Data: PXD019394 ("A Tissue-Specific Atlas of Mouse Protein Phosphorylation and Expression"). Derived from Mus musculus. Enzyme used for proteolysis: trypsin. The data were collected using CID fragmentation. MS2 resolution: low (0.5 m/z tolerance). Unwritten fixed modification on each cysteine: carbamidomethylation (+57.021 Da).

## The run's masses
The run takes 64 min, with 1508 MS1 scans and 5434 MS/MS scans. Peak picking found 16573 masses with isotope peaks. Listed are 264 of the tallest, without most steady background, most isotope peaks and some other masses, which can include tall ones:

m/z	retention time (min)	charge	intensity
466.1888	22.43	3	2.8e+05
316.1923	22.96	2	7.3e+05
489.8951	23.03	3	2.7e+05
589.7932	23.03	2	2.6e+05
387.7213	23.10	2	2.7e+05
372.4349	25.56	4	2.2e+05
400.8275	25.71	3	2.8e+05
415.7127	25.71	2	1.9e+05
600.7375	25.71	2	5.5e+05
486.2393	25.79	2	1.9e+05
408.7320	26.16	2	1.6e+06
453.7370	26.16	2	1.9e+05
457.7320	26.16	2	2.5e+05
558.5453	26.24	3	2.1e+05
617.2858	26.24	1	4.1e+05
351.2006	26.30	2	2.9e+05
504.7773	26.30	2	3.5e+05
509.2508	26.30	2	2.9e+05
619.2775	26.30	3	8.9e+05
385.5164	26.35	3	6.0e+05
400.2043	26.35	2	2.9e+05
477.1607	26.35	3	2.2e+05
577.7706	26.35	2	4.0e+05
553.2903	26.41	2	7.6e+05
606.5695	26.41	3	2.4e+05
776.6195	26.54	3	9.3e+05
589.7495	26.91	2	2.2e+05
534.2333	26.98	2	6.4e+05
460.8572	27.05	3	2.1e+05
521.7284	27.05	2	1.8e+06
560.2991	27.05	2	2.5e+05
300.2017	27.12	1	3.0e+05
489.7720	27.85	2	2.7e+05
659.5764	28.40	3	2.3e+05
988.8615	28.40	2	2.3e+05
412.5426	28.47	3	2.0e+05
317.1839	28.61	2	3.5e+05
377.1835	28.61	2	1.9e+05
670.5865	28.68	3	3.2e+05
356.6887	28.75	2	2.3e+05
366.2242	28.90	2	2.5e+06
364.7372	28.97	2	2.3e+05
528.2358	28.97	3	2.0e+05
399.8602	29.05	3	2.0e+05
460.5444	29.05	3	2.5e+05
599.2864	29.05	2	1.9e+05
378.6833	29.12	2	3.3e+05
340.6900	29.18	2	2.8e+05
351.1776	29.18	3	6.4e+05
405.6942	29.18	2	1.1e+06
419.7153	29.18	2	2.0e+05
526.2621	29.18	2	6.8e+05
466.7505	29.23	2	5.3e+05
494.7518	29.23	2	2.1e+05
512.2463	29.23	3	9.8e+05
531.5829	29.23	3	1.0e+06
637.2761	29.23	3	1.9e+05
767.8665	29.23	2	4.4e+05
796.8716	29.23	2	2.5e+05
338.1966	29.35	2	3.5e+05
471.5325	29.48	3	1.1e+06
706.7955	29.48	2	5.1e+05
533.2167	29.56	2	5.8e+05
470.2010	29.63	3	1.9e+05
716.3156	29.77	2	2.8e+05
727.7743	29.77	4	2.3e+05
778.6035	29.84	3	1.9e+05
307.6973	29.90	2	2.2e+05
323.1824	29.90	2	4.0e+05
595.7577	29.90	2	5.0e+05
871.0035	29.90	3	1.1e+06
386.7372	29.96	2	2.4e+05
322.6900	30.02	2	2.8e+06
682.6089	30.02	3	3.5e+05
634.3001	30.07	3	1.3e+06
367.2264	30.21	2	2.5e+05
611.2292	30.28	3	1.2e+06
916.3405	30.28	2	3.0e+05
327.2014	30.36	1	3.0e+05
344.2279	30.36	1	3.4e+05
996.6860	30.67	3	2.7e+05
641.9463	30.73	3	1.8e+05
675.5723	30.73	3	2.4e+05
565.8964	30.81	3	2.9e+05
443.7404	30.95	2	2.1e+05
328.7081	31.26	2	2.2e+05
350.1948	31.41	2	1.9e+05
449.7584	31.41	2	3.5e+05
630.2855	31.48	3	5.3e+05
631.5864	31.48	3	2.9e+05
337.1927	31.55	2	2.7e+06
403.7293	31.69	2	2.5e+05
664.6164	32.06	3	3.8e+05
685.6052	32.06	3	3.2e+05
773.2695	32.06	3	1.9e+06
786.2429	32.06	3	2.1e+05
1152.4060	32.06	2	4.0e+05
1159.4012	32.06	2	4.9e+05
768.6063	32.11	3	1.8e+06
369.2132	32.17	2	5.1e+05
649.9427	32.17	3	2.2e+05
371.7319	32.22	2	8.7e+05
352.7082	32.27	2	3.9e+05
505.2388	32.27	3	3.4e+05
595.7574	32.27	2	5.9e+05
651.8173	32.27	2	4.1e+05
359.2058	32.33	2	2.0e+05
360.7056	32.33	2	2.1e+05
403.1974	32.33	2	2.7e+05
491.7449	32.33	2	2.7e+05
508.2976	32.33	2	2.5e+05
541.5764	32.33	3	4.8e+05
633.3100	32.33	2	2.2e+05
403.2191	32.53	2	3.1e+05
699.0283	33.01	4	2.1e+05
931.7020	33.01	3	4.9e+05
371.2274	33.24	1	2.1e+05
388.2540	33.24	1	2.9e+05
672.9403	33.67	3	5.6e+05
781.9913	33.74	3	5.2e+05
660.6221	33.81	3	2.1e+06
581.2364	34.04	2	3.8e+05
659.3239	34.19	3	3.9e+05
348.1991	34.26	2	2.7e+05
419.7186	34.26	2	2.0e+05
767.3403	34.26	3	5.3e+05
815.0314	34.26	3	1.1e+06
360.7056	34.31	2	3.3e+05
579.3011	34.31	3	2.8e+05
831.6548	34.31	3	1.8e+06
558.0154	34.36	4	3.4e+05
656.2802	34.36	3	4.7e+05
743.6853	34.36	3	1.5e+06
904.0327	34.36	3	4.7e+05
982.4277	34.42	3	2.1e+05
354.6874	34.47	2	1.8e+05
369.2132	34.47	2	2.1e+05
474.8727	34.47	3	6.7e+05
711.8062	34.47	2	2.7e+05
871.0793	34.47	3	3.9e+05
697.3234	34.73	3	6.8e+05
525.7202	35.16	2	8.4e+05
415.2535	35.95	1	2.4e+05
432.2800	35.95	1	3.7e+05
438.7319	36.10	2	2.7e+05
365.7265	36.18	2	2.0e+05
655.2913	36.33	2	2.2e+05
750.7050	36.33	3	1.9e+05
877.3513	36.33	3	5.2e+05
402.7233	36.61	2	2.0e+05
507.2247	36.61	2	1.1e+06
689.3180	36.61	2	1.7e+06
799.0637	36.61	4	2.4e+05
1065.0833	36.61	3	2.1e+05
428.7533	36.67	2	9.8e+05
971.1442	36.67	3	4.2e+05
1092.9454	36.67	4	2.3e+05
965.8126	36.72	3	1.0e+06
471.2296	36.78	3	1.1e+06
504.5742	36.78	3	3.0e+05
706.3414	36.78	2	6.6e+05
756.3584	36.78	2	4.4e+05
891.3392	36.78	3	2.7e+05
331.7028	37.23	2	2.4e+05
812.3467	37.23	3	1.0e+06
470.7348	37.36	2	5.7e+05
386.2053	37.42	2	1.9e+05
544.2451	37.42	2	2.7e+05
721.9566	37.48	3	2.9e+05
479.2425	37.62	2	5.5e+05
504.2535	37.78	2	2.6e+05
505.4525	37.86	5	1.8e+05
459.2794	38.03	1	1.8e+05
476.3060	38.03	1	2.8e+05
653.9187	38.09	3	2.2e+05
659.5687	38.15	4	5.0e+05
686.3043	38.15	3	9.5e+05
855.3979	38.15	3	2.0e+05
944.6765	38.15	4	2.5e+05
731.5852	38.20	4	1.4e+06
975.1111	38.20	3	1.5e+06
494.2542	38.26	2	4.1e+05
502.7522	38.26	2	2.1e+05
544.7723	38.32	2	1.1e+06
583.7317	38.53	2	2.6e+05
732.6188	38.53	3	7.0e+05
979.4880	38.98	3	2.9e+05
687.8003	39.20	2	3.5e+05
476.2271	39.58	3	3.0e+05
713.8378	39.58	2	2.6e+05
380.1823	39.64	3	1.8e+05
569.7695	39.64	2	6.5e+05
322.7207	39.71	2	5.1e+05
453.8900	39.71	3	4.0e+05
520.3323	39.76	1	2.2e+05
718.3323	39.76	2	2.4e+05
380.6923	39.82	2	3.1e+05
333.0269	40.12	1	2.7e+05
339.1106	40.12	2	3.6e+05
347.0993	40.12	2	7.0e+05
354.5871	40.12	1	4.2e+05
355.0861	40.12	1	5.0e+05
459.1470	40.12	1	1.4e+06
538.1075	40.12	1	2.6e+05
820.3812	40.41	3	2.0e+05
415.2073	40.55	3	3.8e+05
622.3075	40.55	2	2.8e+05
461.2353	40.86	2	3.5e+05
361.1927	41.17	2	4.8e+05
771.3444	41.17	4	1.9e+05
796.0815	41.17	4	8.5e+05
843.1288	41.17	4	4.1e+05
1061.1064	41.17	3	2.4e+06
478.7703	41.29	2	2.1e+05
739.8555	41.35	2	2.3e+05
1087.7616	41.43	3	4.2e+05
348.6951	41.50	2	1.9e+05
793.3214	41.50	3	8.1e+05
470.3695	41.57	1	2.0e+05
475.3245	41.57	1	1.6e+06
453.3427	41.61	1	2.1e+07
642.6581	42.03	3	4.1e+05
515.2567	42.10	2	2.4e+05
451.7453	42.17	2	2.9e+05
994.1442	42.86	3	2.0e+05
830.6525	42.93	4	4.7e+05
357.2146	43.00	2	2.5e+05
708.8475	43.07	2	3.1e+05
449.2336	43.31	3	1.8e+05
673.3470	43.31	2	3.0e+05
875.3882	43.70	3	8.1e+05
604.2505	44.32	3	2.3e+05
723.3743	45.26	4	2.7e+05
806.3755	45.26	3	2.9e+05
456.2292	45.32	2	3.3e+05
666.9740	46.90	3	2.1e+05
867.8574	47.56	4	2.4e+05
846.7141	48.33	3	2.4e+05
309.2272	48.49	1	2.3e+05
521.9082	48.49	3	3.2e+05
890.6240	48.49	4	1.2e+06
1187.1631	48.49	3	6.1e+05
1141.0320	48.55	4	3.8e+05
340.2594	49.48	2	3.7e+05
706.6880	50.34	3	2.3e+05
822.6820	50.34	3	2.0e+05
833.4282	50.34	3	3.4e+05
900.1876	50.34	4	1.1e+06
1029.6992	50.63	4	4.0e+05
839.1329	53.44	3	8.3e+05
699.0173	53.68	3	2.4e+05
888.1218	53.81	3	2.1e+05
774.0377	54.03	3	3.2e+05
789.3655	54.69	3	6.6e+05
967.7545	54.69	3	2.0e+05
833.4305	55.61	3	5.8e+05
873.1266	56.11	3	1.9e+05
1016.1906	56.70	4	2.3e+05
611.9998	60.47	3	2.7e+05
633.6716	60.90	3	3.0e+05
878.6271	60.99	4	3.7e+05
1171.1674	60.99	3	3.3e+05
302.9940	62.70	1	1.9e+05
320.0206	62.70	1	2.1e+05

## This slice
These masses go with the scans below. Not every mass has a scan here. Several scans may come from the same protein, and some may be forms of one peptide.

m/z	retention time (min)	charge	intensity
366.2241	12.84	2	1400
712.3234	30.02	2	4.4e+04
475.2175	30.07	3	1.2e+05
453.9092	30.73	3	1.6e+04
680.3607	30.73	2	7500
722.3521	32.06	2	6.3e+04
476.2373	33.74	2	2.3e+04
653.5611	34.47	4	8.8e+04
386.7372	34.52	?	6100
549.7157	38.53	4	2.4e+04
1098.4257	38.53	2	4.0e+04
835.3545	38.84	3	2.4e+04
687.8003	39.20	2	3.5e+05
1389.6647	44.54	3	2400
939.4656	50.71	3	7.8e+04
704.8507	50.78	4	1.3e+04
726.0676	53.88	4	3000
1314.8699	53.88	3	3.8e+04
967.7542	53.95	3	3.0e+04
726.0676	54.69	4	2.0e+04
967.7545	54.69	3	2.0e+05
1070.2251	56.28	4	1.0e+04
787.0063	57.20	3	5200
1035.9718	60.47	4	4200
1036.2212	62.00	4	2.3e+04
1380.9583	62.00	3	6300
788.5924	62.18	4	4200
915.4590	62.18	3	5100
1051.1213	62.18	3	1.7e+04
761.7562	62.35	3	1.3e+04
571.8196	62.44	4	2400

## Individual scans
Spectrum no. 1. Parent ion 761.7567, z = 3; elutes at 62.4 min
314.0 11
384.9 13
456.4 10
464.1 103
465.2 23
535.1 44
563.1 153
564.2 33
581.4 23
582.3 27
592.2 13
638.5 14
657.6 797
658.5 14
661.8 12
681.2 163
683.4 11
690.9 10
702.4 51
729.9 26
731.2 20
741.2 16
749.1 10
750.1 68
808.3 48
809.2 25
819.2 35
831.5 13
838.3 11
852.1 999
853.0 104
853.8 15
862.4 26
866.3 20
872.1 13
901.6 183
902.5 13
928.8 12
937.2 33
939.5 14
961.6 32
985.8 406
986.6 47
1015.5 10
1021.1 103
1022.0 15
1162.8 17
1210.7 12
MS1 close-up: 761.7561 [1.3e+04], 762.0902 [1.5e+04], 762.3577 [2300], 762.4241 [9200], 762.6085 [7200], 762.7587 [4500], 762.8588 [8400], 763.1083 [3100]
Peptide candidates:
- ELAPAVSVLQLFCSSPKPALR [99%]
Peak labels:
m/z 464.1: b5-H2O
m/z 465.2: b5-H2O isotope
m/z 581.4: b6
m/z 582.3: y10^2
m/z 657.6: y18^3
m/z 681.2: y19^3 or y6
m/z 702.4: y12^2
m/z 808.3: y14^2
m/z 852.1: y15^2
m/z 862.4: b9-H2O
m/z 901.6: y16^2
m/z 937.2: y17^2
m/z 985.8: y18^2
m/z 1021.1: y19^2

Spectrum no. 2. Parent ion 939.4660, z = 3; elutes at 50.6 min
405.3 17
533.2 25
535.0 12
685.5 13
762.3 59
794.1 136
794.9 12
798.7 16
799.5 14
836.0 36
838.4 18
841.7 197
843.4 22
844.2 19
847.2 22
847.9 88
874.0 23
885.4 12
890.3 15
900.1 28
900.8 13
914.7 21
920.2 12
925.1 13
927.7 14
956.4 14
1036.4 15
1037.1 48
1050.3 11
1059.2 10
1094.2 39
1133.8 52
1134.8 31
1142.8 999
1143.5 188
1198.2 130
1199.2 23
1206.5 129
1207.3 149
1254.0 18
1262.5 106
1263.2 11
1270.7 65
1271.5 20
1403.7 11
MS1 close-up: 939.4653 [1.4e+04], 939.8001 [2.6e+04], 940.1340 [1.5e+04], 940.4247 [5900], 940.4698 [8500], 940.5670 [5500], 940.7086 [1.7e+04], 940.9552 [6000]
Peptide candidates:
- YLQQPDCLLVGTNMDNRLPLENGR [99%]
Peak labels:
m/z 533.2: b4
m/z 762.3: y20^3
m/z 794.1: y14^2
m/z 843.4: y15^2
m/z 847.9: y22^3
m/z 900.1: y16^2
m/z 1094.2: y19^2
m/z 1142.8: y20^2
m/z 1206.5: y21^2
m/z 1262.5: y22-NH3^2

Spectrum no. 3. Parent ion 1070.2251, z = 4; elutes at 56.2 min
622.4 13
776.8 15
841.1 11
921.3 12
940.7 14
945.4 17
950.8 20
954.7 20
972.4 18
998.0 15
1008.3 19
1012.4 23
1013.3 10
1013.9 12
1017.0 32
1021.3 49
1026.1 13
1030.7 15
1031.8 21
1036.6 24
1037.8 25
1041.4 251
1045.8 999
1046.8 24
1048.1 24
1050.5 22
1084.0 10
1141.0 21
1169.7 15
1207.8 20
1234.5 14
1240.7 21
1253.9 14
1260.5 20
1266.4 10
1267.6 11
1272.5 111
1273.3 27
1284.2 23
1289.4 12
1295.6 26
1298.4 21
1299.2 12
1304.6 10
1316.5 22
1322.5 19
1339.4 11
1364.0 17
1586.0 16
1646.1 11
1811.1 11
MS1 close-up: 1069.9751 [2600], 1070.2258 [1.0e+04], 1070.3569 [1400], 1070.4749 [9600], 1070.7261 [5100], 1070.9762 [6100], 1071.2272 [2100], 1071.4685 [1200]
Peptide candidates:
- S(+79.97)KS(+79.97)PPPPEEEAKDEEEDQTLVNLDTYTSDLHFQISK as its M+1 isotope [75%]
Peak labels:
m/z 1045.8: parent-H3PO4^4
m/z 1048.1: y18^2
m/z 1141.0: b30-H3PO4^3
m/z 1272.5: y33^3

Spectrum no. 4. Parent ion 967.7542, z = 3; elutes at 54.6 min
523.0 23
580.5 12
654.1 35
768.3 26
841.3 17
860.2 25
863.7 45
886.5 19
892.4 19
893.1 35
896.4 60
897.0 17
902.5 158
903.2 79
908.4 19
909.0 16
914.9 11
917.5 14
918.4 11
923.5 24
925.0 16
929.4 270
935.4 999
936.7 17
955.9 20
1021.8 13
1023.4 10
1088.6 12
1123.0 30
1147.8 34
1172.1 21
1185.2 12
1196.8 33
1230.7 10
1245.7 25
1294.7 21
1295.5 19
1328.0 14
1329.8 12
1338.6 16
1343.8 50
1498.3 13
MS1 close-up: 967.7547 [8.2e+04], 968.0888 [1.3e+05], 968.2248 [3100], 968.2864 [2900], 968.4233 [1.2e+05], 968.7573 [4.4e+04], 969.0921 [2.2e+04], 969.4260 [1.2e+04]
Peptide candidates:
- KSPVFS(+79.97)DEDS(+79.97)DLDFDIGKLEQQTK [95%]
Peak labels:
m/z 523.0: y9^2
m/z 654.1: y11^2
m/z 768.3: y13^2
m/z 860.2: y15-H3PO4^2
m/z 896.4: y22^3
m/z 929.4: b15^2
m/z 935.4: parent-H3PO4^3
m/z 1123.0: y19-H3PO4^2
m/z 1172.1: y19^2
m/z 1196.8: y20-H3PO4^2
m/z 1245.7: y20^2
m/z 1294.7: y22-H3PO4^2
m/z 1343.8: y22^2

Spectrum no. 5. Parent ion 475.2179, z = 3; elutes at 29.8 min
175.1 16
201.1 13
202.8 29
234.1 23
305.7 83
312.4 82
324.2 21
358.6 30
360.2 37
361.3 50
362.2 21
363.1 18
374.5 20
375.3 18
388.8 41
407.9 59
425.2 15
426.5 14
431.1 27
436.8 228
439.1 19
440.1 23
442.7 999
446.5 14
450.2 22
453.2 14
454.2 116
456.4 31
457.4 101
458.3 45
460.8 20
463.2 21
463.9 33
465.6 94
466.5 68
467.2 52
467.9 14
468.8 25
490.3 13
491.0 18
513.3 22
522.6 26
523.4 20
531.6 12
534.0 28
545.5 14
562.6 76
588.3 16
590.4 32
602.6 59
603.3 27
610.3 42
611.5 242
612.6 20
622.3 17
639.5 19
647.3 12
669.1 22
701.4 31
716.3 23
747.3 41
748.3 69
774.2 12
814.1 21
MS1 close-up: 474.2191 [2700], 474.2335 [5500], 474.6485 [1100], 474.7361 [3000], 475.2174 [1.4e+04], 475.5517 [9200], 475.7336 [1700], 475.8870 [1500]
Peptide candidates:
- SDCQRS(+79.97)PPGVLK [99%]
Peak labels:
m/z 305.7: y6^2
m/z 358.6: b6-H3PO4^2
m/z 442.7: parent-H3PO4^3
m/z 467.2: y8^2
m/z 513.3: y5
m/z 534.0: b10-H3PO4^2
m/z 590.4: b11-H3PO4^2
m/z 610.3: y6
m/z 611.5: y10^2
m/z 716.3: b6-H3PO4
m/z 814.1: b6

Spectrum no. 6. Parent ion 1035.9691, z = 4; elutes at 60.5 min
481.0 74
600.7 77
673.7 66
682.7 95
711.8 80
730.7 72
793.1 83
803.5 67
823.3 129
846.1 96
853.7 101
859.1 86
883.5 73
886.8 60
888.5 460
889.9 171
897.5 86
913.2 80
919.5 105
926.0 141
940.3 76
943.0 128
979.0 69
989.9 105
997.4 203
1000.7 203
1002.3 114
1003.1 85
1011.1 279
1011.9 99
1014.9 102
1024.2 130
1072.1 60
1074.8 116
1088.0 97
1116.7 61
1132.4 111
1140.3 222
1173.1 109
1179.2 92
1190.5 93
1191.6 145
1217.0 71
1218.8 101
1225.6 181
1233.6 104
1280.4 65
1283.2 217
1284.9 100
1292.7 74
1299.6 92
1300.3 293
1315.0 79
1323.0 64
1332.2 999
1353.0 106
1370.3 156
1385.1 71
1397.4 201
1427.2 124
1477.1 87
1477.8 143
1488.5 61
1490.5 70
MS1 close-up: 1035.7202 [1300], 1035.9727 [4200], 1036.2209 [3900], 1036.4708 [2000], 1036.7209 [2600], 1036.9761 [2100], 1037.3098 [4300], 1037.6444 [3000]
Peptide candidates:
- KDQAQFLADEEAMPALFSALSVSSTERTPPS(+79.97)SS(+79.97)EQPK as its M+1 isotope [10%]
- KDQAQFLADEEAMPALFSALSVSSTERTPPS(+79.97)S(+79.97)SEQPK as its M+1 isotope [10%]
- KDQAQFLADEEAMPALFSALSVSSTERT(+79.97)PPSSS(+79.97)EQPK as its M+1 isotope [10%]
- KDQAQFLADEEAMPALFSALSVSSTERTPPSS(+79.97)S(+79.97)EQPK as its M+1 isotope [10%]
Peak labels, assuming the first:
m/z 803.5: a7
m/z 846.1: y14^2
m/z 888.5: y24^3
m/z 989.9: y18-H3PO4^2
m/z 997.4: b18^2
m/z 1002.3: y8-NH3
m/z 1173.1: b22-H2O^2
m/z 1191.6: y21^2
m/z 1225.6: b23^2
m/z 1233.6: y33^3
m/z 1323.0: y24-H2O^2
m/z 1332.2: y24^2
m/z 1477.8: b13

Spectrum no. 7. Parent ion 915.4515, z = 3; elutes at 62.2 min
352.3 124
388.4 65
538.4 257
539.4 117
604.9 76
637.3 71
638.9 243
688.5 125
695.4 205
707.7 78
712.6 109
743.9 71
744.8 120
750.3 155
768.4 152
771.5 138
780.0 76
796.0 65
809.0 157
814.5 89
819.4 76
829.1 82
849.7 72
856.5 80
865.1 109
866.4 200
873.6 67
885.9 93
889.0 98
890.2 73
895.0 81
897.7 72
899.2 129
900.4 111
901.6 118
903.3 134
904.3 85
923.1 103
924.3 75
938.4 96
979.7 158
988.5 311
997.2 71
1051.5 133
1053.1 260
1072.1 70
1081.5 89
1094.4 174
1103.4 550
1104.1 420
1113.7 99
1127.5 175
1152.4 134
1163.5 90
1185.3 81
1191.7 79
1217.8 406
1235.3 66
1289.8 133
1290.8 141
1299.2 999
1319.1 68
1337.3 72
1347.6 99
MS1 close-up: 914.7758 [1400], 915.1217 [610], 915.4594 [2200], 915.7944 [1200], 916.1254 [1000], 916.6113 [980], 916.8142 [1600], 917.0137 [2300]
Peptide candidates:
- APTIEQMKDVYIVQDLMETDLYK as its M+1 isotope [30%]
- APTIEQMKDVYIVQ(+0.98)DLMETDLYK [10%]
Peak labels, assuming the first:
m/z 538.4: y4
m/z 539.4: y4 isotope
m/z 638.9: b11^2
m/z 695.4: b12^2
m/z 744.8: b13^2 or y18^3
m/z 750.3: y6-H2O
m/z 768.4: y6
m/z 771.5: b7
m/z 809.0: b14^2
m/z 866.4: b15^2
m/z 899.2: y7 or b8
m/z 923.1: y15^2 or b16^2
m/z 988.5: b17^2
m/z 1103.4: b19^2
m/z 1113.7: b10
m/z 1127.5: y9
m/z 1217.8: b21^2
m/z 1299.2: b22^2

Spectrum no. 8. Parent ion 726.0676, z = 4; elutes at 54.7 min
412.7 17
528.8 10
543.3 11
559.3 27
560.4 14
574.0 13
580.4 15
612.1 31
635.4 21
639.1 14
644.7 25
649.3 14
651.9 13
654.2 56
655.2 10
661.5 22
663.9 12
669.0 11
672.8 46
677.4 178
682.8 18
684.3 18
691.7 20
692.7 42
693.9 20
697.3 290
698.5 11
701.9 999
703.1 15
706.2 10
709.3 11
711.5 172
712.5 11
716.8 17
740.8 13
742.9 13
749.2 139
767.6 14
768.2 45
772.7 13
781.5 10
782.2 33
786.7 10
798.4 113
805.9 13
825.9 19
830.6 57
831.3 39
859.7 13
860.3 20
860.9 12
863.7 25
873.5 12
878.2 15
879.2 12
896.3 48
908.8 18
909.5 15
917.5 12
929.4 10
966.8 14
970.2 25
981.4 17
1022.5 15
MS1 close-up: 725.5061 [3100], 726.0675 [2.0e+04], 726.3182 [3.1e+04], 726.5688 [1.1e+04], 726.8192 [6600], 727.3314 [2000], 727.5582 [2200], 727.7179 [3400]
Peptide candidates:
- KS(+79.97)PVFSDEDS(+79.97)DLDFDIGKLEQQTK [45%]
- KSPVFS(+79.97)DEDS(+79.97)DLDFDIGKLEQQTK [40%]
Peak labels, assuming the first:
m/z 635.4: b11-H3PO4^2
m/z 691.7: b12-H3PO4^2
m/z 701.9: parent-H3PO4^4
m/z 711.5: y12^2
m/z 749.2: b13-H3PO4^2 or y19-H2O^3
m/z 768.2: y13^2
m/z 798.4: b13^2
m/z 970.2: b8

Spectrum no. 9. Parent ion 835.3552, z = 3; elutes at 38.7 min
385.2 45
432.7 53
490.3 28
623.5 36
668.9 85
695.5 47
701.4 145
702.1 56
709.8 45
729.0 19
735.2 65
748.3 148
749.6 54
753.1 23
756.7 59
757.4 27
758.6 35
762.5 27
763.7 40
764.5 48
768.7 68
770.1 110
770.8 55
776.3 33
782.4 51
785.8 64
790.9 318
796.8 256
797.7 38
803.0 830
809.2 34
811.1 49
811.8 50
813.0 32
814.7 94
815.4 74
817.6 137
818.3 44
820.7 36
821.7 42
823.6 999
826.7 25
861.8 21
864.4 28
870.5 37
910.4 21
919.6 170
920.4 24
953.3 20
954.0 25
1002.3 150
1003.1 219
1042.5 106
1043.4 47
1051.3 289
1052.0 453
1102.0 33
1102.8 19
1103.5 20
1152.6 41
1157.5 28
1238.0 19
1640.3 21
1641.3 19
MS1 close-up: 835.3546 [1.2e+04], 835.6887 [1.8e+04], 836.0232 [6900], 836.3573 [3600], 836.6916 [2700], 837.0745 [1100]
Peptide candidates:
- LSTTPS(+79.97)PTNS(+79.97)LHEDGVDDFRR [75%]
- LSTTPS(+79.97)PT(+79.97)NSLHEDGVDDFRR [15%]
Peak labels, assuming the first:
m/z 385.2: b4-H2O
m/z 432.7: y7^2
m/z 623.5: y10^2
m/z 668.9: y16^3 or y17-H3PO4^3
m/z 701.4: y17^3
m/z 764.5: b7
m/z 803.0: parent-H3PO4^3
m/z 864.4: y7
m/z 870.5: y15-H3PO4^2
m/z 919.6: y15^2
m/z 954.0: y16-H3PO4^2
m/z 1002.3: y17-H3PO4^2
m/z 1003.1: y16^2
m/z 1042.5: y17-H2O^2
m/z 1051.3: y17^2
m/z 1102.0: y18^2
m/z 1103.5: y19-H3PO4^2
m/z 1152.6: y19^2

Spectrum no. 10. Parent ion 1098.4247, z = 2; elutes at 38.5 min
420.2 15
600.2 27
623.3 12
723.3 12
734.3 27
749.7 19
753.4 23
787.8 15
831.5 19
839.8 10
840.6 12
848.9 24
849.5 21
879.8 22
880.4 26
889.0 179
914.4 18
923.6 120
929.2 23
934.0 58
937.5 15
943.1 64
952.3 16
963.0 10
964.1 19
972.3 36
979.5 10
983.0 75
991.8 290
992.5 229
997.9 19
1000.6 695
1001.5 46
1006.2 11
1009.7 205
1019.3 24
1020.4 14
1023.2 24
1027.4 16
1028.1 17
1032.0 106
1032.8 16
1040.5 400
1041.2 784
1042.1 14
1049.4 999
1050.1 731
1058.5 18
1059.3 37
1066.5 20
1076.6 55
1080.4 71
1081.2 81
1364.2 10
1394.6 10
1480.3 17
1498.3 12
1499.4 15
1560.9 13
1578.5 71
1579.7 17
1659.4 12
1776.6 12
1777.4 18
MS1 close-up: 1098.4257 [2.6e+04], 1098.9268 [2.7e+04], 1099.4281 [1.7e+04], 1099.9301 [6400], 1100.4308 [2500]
Peptide candidates:
- DHS(+79.97)PT(+79.97)PSVFNSDEERYR [55%]
- DHS(+79.97)PTPSVFNS(+79.97)DEERYR [10%]
- DHS(+79.97)PTPS(+79.97)VFNSDEERYR [10%]
- DHSPT(+79.97)PSVFNS(+79.97)DEERYR [5%]
Peak labels, assuming the first:
m/z 600.2: b5-H3PO4
m/z 734.3: y5-H2O
m/z 849.5: y6-H2O
m/z 889.0: y14^2
m/z 923.6: y15-H3PO4^2
m/z 972.3: y15^2
m/z 991.8: y16-H3PO4^2
m/z 1032.0: y16-H2O^2
m/z 1041.2: y16^2
m/z 1049.4: parent-H3PO4^2

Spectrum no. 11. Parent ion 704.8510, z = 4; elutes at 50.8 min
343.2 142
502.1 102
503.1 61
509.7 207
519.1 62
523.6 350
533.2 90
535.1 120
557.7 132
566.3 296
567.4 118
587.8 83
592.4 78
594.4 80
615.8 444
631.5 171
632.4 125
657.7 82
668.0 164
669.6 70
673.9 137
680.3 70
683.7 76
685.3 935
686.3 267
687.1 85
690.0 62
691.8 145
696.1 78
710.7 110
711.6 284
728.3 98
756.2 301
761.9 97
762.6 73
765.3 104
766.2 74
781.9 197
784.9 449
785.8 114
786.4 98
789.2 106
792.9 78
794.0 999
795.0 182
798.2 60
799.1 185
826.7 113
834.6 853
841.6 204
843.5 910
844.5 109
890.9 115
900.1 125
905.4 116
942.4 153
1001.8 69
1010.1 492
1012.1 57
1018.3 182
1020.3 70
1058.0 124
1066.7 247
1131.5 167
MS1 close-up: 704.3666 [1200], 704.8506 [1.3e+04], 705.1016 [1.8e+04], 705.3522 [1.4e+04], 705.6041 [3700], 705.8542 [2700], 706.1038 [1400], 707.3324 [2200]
Same neutral mass as scan 2, at another charge and at about the same time. Shared peaks include that scan's b4, y14^2, y15^2 and y16^2.
Peptide candidates:
- YLQQPDCLLVGTNMDNRLPLENGR [99%]
Peak labels:
m/z 343.2: y6^2
m/z 533.2: b4
m/z 592.4: y10^2
m/z 615.8: b10^2
m/z 685.3: y6
m/z 686.3: y6 isotope
m/z 728.3: b6-NH3
m/z 765.3: y13^2
m/z 784.9: y14-H2O^2
m/z 794.0: y14^2
m/z 798.2: y7
m/z 834.6: y15-H2O^2
m/z 843.5: y15^2
m/z 900.1: y16^2
m/z 905.4: b7
m/z 1010.1: b17^2
m/z 1018.3: b8
m/z 1066.7: b18^2
m/z 1131.5: b9

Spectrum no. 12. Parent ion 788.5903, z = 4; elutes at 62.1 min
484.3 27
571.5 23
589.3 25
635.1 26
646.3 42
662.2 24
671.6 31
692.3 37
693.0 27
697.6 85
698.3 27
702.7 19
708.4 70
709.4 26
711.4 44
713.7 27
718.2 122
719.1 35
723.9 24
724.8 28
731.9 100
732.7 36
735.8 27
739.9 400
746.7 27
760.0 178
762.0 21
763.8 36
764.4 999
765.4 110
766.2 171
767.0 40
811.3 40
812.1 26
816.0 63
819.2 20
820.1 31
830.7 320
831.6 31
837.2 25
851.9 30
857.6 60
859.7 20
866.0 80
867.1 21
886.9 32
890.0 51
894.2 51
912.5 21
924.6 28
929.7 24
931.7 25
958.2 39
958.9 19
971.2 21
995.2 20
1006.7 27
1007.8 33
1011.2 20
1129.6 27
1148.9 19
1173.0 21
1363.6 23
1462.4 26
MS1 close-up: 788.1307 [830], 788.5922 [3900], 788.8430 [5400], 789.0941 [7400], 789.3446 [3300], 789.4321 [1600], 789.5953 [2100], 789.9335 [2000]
Peptide candidates:
- LKLEDDS(+79.97)EES(+79.97)DAEFDEGFKVPGFLFK [99%]
Peak labels:
m/z 484.3: b4
m/z 662.2: b11-H3PO4^2
m/z 697.6: b12-H3PO4^2
m/z 708.4: y6
m/z 709.4: y6 isotope
m/z 764.4: parent-H3PO4^4
m/z 766.2: y13^2
m/z 811.3: b13^2
m/z 830.7: y14^2
m/z 866.0: y15^2
m/z 912.5: b8-H3PO4
m/z 1173.0: b19^2

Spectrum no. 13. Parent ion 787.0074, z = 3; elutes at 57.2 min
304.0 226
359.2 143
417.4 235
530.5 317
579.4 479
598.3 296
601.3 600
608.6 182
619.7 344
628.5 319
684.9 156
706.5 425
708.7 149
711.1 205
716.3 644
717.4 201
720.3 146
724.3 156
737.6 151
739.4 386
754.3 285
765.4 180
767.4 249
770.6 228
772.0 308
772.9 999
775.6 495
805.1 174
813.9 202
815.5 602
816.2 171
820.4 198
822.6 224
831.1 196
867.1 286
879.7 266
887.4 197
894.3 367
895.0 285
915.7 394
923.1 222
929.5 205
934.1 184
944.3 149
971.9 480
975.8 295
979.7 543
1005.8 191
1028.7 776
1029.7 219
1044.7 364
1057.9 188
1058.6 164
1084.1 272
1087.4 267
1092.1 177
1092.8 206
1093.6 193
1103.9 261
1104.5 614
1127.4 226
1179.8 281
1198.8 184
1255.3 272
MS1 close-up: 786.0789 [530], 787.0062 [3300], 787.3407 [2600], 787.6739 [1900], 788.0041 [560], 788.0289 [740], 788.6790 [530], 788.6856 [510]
Peptide candidates:
- S(+79.97)NDRNSMEIQCEVDALLER [55%]
- SNDRNS(+79.97)MEIQCEVDALLER [45%]
Peak labels, assuming the first:
m/z 304.0: y2
m/z 417.4: y3
m/z 530.5: y4
m/z 579.4: b10-H3PO4^2
m/z 601.3: y5
m/z 628.5: b10^2
m/z 708.7: b11^2
m/z 716.3: y6
m/z 717.4: y6 isotope
m/z 754.3: b6
m/z 772.9: b12^2
m/z 815.5: y7
m/z 822.6: b13^2
m/z 831.1: b14-H3PO4^2
m/z 879.7: b14^2
m/z 915.7: b15^2
m/z 923.1: b16-H3PO4^2
m/z 971.9: b16^2
m/z 979.7: b17-H3PO4^2
m/z 1028.7: b17^2
m/z 1084.1: b18-H2O^2
m/z 1104.5: y9
m/z 1127.4: b9
m/z 1255.3: b10

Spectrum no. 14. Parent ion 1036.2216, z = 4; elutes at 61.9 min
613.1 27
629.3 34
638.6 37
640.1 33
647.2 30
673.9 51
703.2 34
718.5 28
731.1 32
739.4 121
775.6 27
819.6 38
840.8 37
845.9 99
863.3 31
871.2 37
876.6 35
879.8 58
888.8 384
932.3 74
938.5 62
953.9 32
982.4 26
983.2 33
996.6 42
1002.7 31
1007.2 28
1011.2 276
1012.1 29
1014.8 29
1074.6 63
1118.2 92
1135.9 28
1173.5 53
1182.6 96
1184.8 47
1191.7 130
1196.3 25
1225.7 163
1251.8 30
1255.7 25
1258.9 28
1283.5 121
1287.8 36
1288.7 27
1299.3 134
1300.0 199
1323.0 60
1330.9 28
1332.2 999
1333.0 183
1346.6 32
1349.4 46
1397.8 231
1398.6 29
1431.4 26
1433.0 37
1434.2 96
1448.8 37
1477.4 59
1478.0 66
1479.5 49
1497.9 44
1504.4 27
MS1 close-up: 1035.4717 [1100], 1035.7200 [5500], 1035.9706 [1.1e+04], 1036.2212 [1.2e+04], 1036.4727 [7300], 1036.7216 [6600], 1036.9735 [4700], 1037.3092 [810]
Peptide candidates:
- KDQAQFLADEEAMPALFSALSVSSTERT(+79.97)PPSSS(+79.97)EQPK as its M+2 isotope [10%]
- KDQAQFLADEEAMPALFSALSVSSTERT(+79.97)PPSS(+79.97)SEQPK as its M+2 isotope [5%]
- KDQAQFLADEEAMPALFSALSVSS(+79.97)TERTPPSSS(+79.97)EQPK as its M+2 isotope [5%]
- KDQAQFLADEEAMPALFSALSVSS(+79.97)TERT(+79.97)PPSSSEQPK as its M+2 isotope [5%]
Peak labels, assuming the first:
m/z 718.5: b6
m/z 739.4: b13^2
m/z 845.9: y14^2
m/z 888.8: y24^3
m/z 938.5: y9-H3PO4
m/z 1011.2: parent-H3PO4^4
m/z 1118.2: y20^2
m/z 1191.7: y21^2
m/z 1225.7: b23^2
m/z 1283.5: y23^2 or y24-H3PO4^2
m/z 1300.0: y35^3 or b35^3
m/z 1332.2: y24^2 or b36^3
m/z 1346.6: b12
m/z 1397.8: y25^2
m/z 1448.8: y27-H3PO4^2

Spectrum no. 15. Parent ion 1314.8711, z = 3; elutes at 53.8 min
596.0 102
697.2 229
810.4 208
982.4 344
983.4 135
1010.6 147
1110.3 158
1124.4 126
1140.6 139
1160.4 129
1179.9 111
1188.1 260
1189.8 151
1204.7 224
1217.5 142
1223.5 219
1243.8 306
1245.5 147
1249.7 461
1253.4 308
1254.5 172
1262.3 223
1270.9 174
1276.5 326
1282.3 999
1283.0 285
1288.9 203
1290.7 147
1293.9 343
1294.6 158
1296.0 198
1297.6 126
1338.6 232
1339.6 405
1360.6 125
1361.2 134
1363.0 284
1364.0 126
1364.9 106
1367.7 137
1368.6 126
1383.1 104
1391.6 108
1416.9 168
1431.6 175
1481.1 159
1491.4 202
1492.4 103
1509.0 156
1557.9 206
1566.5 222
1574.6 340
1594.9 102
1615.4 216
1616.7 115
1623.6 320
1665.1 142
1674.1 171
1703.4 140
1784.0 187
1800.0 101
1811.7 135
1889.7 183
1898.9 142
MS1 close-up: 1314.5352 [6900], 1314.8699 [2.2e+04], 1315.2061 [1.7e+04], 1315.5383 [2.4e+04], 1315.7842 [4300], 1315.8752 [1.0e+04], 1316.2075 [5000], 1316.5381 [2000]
Peptide candidates:
- KGELMENDQDAMEYS(+79.97)S(+79.97)EEEEVDLQTALTGYQTK as its M+1 isotope [45%]
- KGELMEN(+0.98)DQDAMEY(+79.97)SS(+79.97)EEEEVDLQTALTGYQTK [20%]
- KGELMENDQDAMEY(+79.97)S(+79.97)SEEEEVDLQTALTGYQTK as its M+1 isotope [10%]
- KGELMENDQDAMEY(+79.97)SS(+79.97)EEEEVDLQTALTGYQTK as its M+1 isotope [10%]
Peak labels, assuming the first:
m/z 697.2: y6
m/z 810.4: y7
m/z 982.4: y9
m/z 983.4: y9 isotope
m/z 1110.3: y10
m/z 1160.4: b10
m/z 1223.5: y11
m/z 1243.8: b20-H2O^2
m/z 1282.3: parent-H3PO4^3
m/z 1290.7: y21^2
m/z 1293.9: b21-H2O^2 or b21-NH3^2
m/z 1338.6: y12
m/z 1367.7: b23-H3PO4^2
m/z 1391.6: y23^2
m/z 1416.9: b23^2
m/z 1431.6: b24-H3PO4^2
m/z 1491.4: b13
m/z 1492.4: b13 isotope
m/z 1566.5: b26^2
m/z 1574.6: b27-H3PO4^2
m/z 1674.1: b28^2
m/z 1784.0: b30^2
m/z 1889.7: b32-NH3^2 or b32-H2O^2

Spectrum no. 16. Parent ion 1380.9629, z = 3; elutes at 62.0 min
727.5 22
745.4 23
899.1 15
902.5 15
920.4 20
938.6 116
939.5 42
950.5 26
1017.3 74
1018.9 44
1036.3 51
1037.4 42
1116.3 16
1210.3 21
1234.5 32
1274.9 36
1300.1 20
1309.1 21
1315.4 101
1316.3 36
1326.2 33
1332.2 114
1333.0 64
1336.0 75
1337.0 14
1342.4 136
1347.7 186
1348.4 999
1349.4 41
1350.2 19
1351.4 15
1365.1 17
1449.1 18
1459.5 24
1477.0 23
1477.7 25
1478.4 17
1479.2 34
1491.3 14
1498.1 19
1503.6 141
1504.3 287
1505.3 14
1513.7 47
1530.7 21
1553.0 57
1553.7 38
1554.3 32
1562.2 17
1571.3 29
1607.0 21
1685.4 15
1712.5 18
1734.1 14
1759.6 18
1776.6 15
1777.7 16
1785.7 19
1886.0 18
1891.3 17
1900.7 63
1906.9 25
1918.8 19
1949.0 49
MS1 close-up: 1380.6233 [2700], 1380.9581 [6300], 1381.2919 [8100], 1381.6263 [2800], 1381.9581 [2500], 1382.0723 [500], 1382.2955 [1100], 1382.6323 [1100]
Peptide candidates:
- KDQAQFLADEEAMPALFSALSVSSTERT(+79.97)PPSS(+79.97)SEQPK as its M+1 isotope [10%]
- KDQAQFLADEEAMPALFSALSVSSTERT(+79.97)PPS(+79.97)SSEQPK as its M+1 isotope [5%]
- KDQAQFLADEEAMPALFSALSVSSTERT(+79.97)PPSSS(+79.97)EQPK as its M+1 isotope [5%]
- KDQAQFLADEEAMPALFSALSVSS(+79.97)TERTPPSS(+79.97)SEQPK as its M+1 isotope [5%]
Peak labels, assuming the first:
m/z 938.6: y16^2 or y9-H3PO4
m/z 1017.3: b9
m/z 1036.3: y9
m/z 1037.4: y9 isotope
m/z 1234.5: y23-H3PO4^2
m/z 1348.4: parent-H3PO4^3
m/z 1459.5: b13-H2O
m/z 1477.7: b13
m/z 1503.6: b28-H3PO4^2

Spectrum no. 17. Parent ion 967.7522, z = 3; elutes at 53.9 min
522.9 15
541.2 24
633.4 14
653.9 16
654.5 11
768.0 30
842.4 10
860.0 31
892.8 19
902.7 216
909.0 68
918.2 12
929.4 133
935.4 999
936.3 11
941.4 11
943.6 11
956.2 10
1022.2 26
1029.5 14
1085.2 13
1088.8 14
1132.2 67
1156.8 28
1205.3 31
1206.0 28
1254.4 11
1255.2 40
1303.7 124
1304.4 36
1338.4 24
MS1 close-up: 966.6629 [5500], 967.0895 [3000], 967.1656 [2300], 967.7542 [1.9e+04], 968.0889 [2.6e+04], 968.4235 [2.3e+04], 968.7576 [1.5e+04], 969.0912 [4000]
Peptide candidates:
- KS(+79.97)PVFSDEDS(+79.97)DLDFDIGKLEQQTK [95%]
Peak labels:
m/z 541.2: b5-H3PO4
m/z 768.0: y13^2
m/z 860.0: y15-H3PO4^2
m/z 909.0: y15^2
m/z 929.4: b15^2
m/z 935.4: parent-H3PO4^3
m/z 1132.2: y19^2
m/z 1156.8: y20-H3PO4^2
m/z 1205.3: y20^2
m/z 1303.7: y22^2
m/z 1338.4: y23-H3PO4^2

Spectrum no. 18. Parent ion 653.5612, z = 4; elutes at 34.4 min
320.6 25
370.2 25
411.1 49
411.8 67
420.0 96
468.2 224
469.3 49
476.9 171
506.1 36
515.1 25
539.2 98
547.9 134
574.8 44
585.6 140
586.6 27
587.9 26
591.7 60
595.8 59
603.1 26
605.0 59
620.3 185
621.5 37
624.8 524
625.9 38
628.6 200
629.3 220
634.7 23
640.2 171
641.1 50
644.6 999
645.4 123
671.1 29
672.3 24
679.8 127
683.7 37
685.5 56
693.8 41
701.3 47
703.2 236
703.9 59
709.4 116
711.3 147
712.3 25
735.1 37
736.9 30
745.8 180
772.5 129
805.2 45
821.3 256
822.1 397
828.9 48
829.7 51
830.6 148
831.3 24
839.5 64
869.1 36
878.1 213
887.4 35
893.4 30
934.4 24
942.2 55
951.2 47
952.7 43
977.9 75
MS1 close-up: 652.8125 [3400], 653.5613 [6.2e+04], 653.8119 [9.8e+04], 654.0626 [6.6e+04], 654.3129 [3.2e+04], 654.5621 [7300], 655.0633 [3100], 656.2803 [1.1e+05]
Peptide candidates:
- ELEKPMQSKPQS(+79.97)PVIQATAGS(+79.97)PK [75%]
- ELEKPMQS(+79.97)KPQSPVIQATAGS(+79.97)PK [25%]
Peak labels, assuming the first:
m/z 370.2: y4-H3PO4
m/z 411.1: y3
m/z 468.2: y4
m/z 469.3: y4 isotope
m/z 476.9: y9^2
m/z 539.2: y5
m/z 574.8: y11^2
m/z 629.3: parent-H3PO4^4
m/z 640.2: y6
m/z 641.1: y6 isotope
m/z 711.3: y7
m/z 712.3: y7 isotope
m/z 821.3: y8-H2O or b14-H2O^2
m/z 830.6: b14^2
m/z 878.1: b15-H2O^2 or y16^2

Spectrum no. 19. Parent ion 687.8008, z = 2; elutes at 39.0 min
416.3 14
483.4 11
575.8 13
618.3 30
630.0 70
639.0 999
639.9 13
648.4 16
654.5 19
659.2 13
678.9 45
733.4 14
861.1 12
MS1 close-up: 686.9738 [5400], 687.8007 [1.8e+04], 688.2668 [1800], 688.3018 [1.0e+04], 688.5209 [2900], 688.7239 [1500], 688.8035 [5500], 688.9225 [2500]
Peptide candidates:
- (-17.03)-QLSYS(+79.97)DSDLKR [70%]
- (-17.03)-QLS(+79.97)YSDSDLKR [25%]
Peak labels, assuming the first:
m/z 416.3: y3
m/z 618.3: y5
m/z 639.0: parent-H3PO4^2
m/z 659.2: b6-H3PO4
m/z 678.9: parent-H2O^2

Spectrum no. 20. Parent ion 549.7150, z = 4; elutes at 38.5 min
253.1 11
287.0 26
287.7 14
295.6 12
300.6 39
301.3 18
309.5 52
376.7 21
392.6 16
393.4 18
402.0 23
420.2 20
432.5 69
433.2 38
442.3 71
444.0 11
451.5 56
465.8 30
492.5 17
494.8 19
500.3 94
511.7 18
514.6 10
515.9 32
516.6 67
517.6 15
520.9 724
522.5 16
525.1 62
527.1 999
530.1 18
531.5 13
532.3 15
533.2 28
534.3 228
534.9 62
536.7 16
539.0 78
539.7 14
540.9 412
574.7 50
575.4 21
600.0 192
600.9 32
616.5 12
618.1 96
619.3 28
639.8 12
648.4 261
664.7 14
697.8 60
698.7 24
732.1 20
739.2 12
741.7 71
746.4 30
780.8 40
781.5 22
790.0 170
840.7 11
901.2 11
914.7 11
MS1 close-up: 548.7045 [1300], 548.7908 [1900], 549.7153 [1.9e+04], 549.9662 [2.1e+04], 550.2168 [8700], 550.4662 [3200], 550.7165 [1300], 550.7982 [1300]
Peptide candidates:
- DHS(+79.97)PTPSVFNS(+79.97)DEERYR [80%]
- DHS(+79.97)PTPSVFNSDEERY(+79.97)R [5%]
- DHSPT(+79.97)PSVFNS(+79.97)DEERYR [5%]
Peak labels, assuming the first:
m/z 451.5: b8^2
m/z 520.9: y12-H2O^3
m/z 527.1: y12^3
m/z 574.7: y8^2
m/z 618.1: b5
m/z 619.3: b5 isotope
m/z 648.4: y9^2
m/z 697.8: y10^2
m/z 790.0: y12^2

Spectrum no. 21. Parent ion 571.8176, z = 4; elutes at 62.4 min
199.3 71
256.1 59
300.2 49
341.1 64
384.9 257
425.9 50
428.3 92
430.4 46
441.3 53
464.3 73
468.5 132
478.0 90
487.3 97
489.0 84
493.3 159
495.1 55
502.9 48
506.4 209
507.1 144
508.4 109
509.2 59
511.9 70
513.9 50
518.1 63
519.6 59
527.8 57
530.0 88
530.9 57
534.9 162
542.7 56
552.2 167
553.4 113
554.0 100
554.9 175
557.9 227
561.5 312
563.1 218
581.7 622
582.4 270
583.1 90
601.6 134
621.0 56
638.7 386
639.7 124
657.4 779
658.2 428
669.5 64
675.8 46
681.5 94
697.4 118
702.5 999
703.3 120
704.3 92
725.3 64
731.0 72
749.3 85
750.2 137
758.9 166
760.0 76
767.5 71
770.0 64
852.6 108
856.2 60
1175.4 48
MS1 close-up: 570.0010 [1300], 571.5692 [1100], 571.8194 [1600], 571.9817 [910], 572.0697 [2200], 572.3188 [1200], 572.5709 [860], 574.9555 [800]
Peptide candidates:
- ELAPAVSVLQLFCSSPKPALR as its M+1 isotope [85%]
Peak labels:
m/z 384.9: y7^2
m/z 428.3: y8^2
m/z 464.3: b5-H2O
m/z 506.4: y13^3
m/z 508.4: y9^2
m/z 561.5: b11^2
m/z 581.7: y10^2
m/z 601.6: y16^3
m/z 638.7: y11^2
m/z 657.4: y18^3
m/z 681.5: y6
m/z 702.5: y12^2
m/z 749.3: b8-H2O or b14-H2O^2
m/z 767.5: b8

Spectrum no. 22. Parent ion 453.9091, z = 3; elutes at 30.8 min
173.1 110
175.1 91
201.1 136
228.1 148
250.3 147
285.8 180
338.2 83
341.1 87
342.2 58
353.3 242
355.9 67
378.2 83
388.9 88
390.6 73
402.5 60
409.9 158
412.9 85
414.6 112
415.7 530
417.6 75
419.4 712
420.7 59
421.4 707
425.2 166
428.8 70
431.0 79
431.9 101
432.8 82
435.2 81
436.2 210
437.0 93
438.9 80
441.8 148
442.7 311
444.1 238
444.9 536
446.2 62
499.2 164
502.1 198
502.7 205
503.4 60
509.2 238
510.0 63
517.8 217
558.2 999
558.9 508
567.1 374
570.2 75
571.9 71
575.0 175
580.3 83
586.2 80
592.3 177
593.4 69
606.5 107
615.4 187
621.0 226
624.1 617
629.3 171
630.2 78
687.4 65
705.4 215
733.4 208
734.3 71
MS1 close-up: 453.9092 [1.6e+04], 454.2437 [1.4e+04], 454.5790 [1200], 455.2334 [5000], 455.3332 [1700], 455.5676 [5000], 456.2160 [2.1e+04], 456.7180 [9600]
Peptide candidates:
- LNQS(+79.97)PGLAPVKR [99%]
Peak labels:
m/z 175.1: y1
m/z 228.1: b2
m/z 285.8: y5^2
m/z 338.2: b3-H2O
m/z 419.4: y8^2
m/z 421.4: parent-H3PO4^3
m/z 425.2: b4-H3PO4
m/z 499.2: y4
m/z 502.7: y9^2
m/z 567.1: y10^2
m/z 570.2: y5
m/z 575.0: y11-H3PO4^2
m/z 624.1: y11^2

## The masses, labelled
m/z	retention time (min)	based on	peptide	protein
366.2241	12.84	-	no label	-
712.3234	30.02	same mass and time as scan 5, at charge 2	SDCQRS(+79.97)PPGVLK	Trafd1
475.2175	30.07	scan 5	SDCQRS(+79.97)PPGVLK	Trafd1
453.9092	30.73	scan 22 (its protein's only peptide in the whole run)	LNQS(+79.97)PGLAPVKR	Adnp (rests on one peptide)
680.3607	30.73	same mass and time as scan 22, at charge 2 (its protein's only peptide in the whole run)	LNQS(+79.97)PGLAPVKR	Adnp (rests on one peptide)
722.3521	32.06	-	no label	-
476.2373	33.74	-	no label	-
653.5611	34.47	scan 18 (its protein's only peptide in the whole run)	ELEKPMQSKPQS(+79.97)PVIQATAGS(+79.97)PK (site uncertain)	Arfgef2 (rests on one peptide)
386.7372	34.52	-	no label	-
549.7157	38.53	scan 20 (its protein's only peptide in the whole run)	DHS(+79.97)PTPSVFNS(+79.97)DEERYR (site uncertain)	Fip1l1 (rests on one peptide)
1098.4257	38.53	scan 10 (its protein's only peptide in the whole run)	DHS(+79.97)PT(+79.97)PSVFNSDEERYR (uncertain)	Fip1l1, if the peptide is right (rests on one peptide)
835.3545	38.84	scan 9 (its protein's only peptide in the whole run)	LSTTPS(+79.97)PTNS(+79.97)LHEDGVDDFRR (site uncertain)	Tox4 (rests on one peptide)
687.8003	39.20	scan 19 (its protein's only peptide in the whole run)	(-17.03)-QLSYS(+79.97)DSDLKR (site uncertain)	Ptpdc1 (rests on one peptide)
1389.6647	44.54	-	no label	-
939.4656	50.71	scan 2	YLQQPDCLLVGTNMDNRLPLENGR	Pgp
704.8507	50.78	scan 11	YLQQPDCLLVGTNMDNRLPLENGR	Pgp
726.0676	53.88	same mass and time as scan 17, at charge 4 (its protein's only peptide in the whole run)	KS(+79.97)PVFSDEDS(+79.97)DLDFDIGKLEQQTK	Mphosph10 (rests on one peptide)
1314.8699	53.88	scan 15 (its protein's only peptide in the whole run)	KGELMENDQDAMEYS(+79.97)S(+79.97)EEEEVDLQTALTGYQTK as its M+1 isotope (modification uncertain)	Ddx46 (rests on one peptide)
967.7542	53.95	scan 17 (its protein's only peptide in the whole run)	KS(+79.97)PVFSDEDS(+79.97)DLDFDIGKLEQQTK	Mphosph10 (rests on one peptide)
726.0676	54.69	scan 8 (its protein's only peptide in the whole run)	KS(+79.97)PVFSDEDS(+79.97)DLDFDIGKLEQQTK (site uncertain)	Mphosph10 (rests on one peptide)
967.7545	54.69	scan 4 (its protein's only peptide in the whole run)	KSPVFS(+79.97)DEDS(+79.97)DLDFDIGKLEQQTK	Mphosph10 (rests on one peptide)
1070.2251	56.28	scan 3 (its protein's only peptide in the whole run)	S(+79.97)KS(+79.97)PPPPEEEAKDEEEDQTLVNLDTYTSDLHFQISK as its M+1 isotope (uncertain)	Hnrnpul2, if the peptide is right (rests on one peptide)
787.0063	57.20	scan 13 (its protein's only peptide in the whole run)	S(+79.97)NDRNSMEIQCEVDALLER (site uncertain)	Kif23 (rests on one peptide)
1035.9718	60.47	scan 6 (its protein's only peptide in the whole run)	KDQAQFLADEEAMPALFSALSVSSTERTPPS(+79.97)SS(+79.97)EQPK as its M+1 isotope (only a guess)	Scml2, if the peptide is right (rests on one peptide)
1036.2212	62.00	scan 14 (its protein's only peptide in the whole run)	KDQAQFLADEEAMPALFSALSVSSTERT(+79.97)PPSSS(+79.97)EQPK as its M+2 isotope (only a guess)	Scml2, if the peptide is right (rests on one peptide)
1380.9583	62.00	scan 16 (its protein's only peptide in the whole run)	KDQAQFLADEEAMPALFSALSVSSTERT(+79.97)PPSS(+79.97)SEQPK as its M+1 isotope (only a guess)	Scml2, if the peptide is right (rests on one peptide)
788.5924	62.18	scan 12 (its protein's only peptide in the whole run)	LKLEDDS(+79.97)EES(+79.97)DAEFDEGFKVPGFLFK	Ercc6 (rests on one peptide)
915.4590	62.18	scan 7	APTIEQMKDVYIVQDLMETDLYK as its M+1 isotope (only a guess)	Mapk1, if the peptide is right
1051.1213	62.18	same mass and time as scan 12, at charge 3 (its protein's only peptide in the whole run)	LKLEDDS(+79.97)EES(+79.97)DAEFDEGFKVPGFLFK	Ercc6 (rests on one peptide)
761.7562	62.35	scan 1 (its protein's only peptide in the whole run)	ELAPAVSVLQLFCSSPKPALR	Copg2 (rests on one peptide)
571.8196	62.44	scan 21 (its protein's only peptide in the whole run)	ELAPAVSVLQLFCSSPKPALR as its M+1 isotope	Copg2 (rests on one peptide)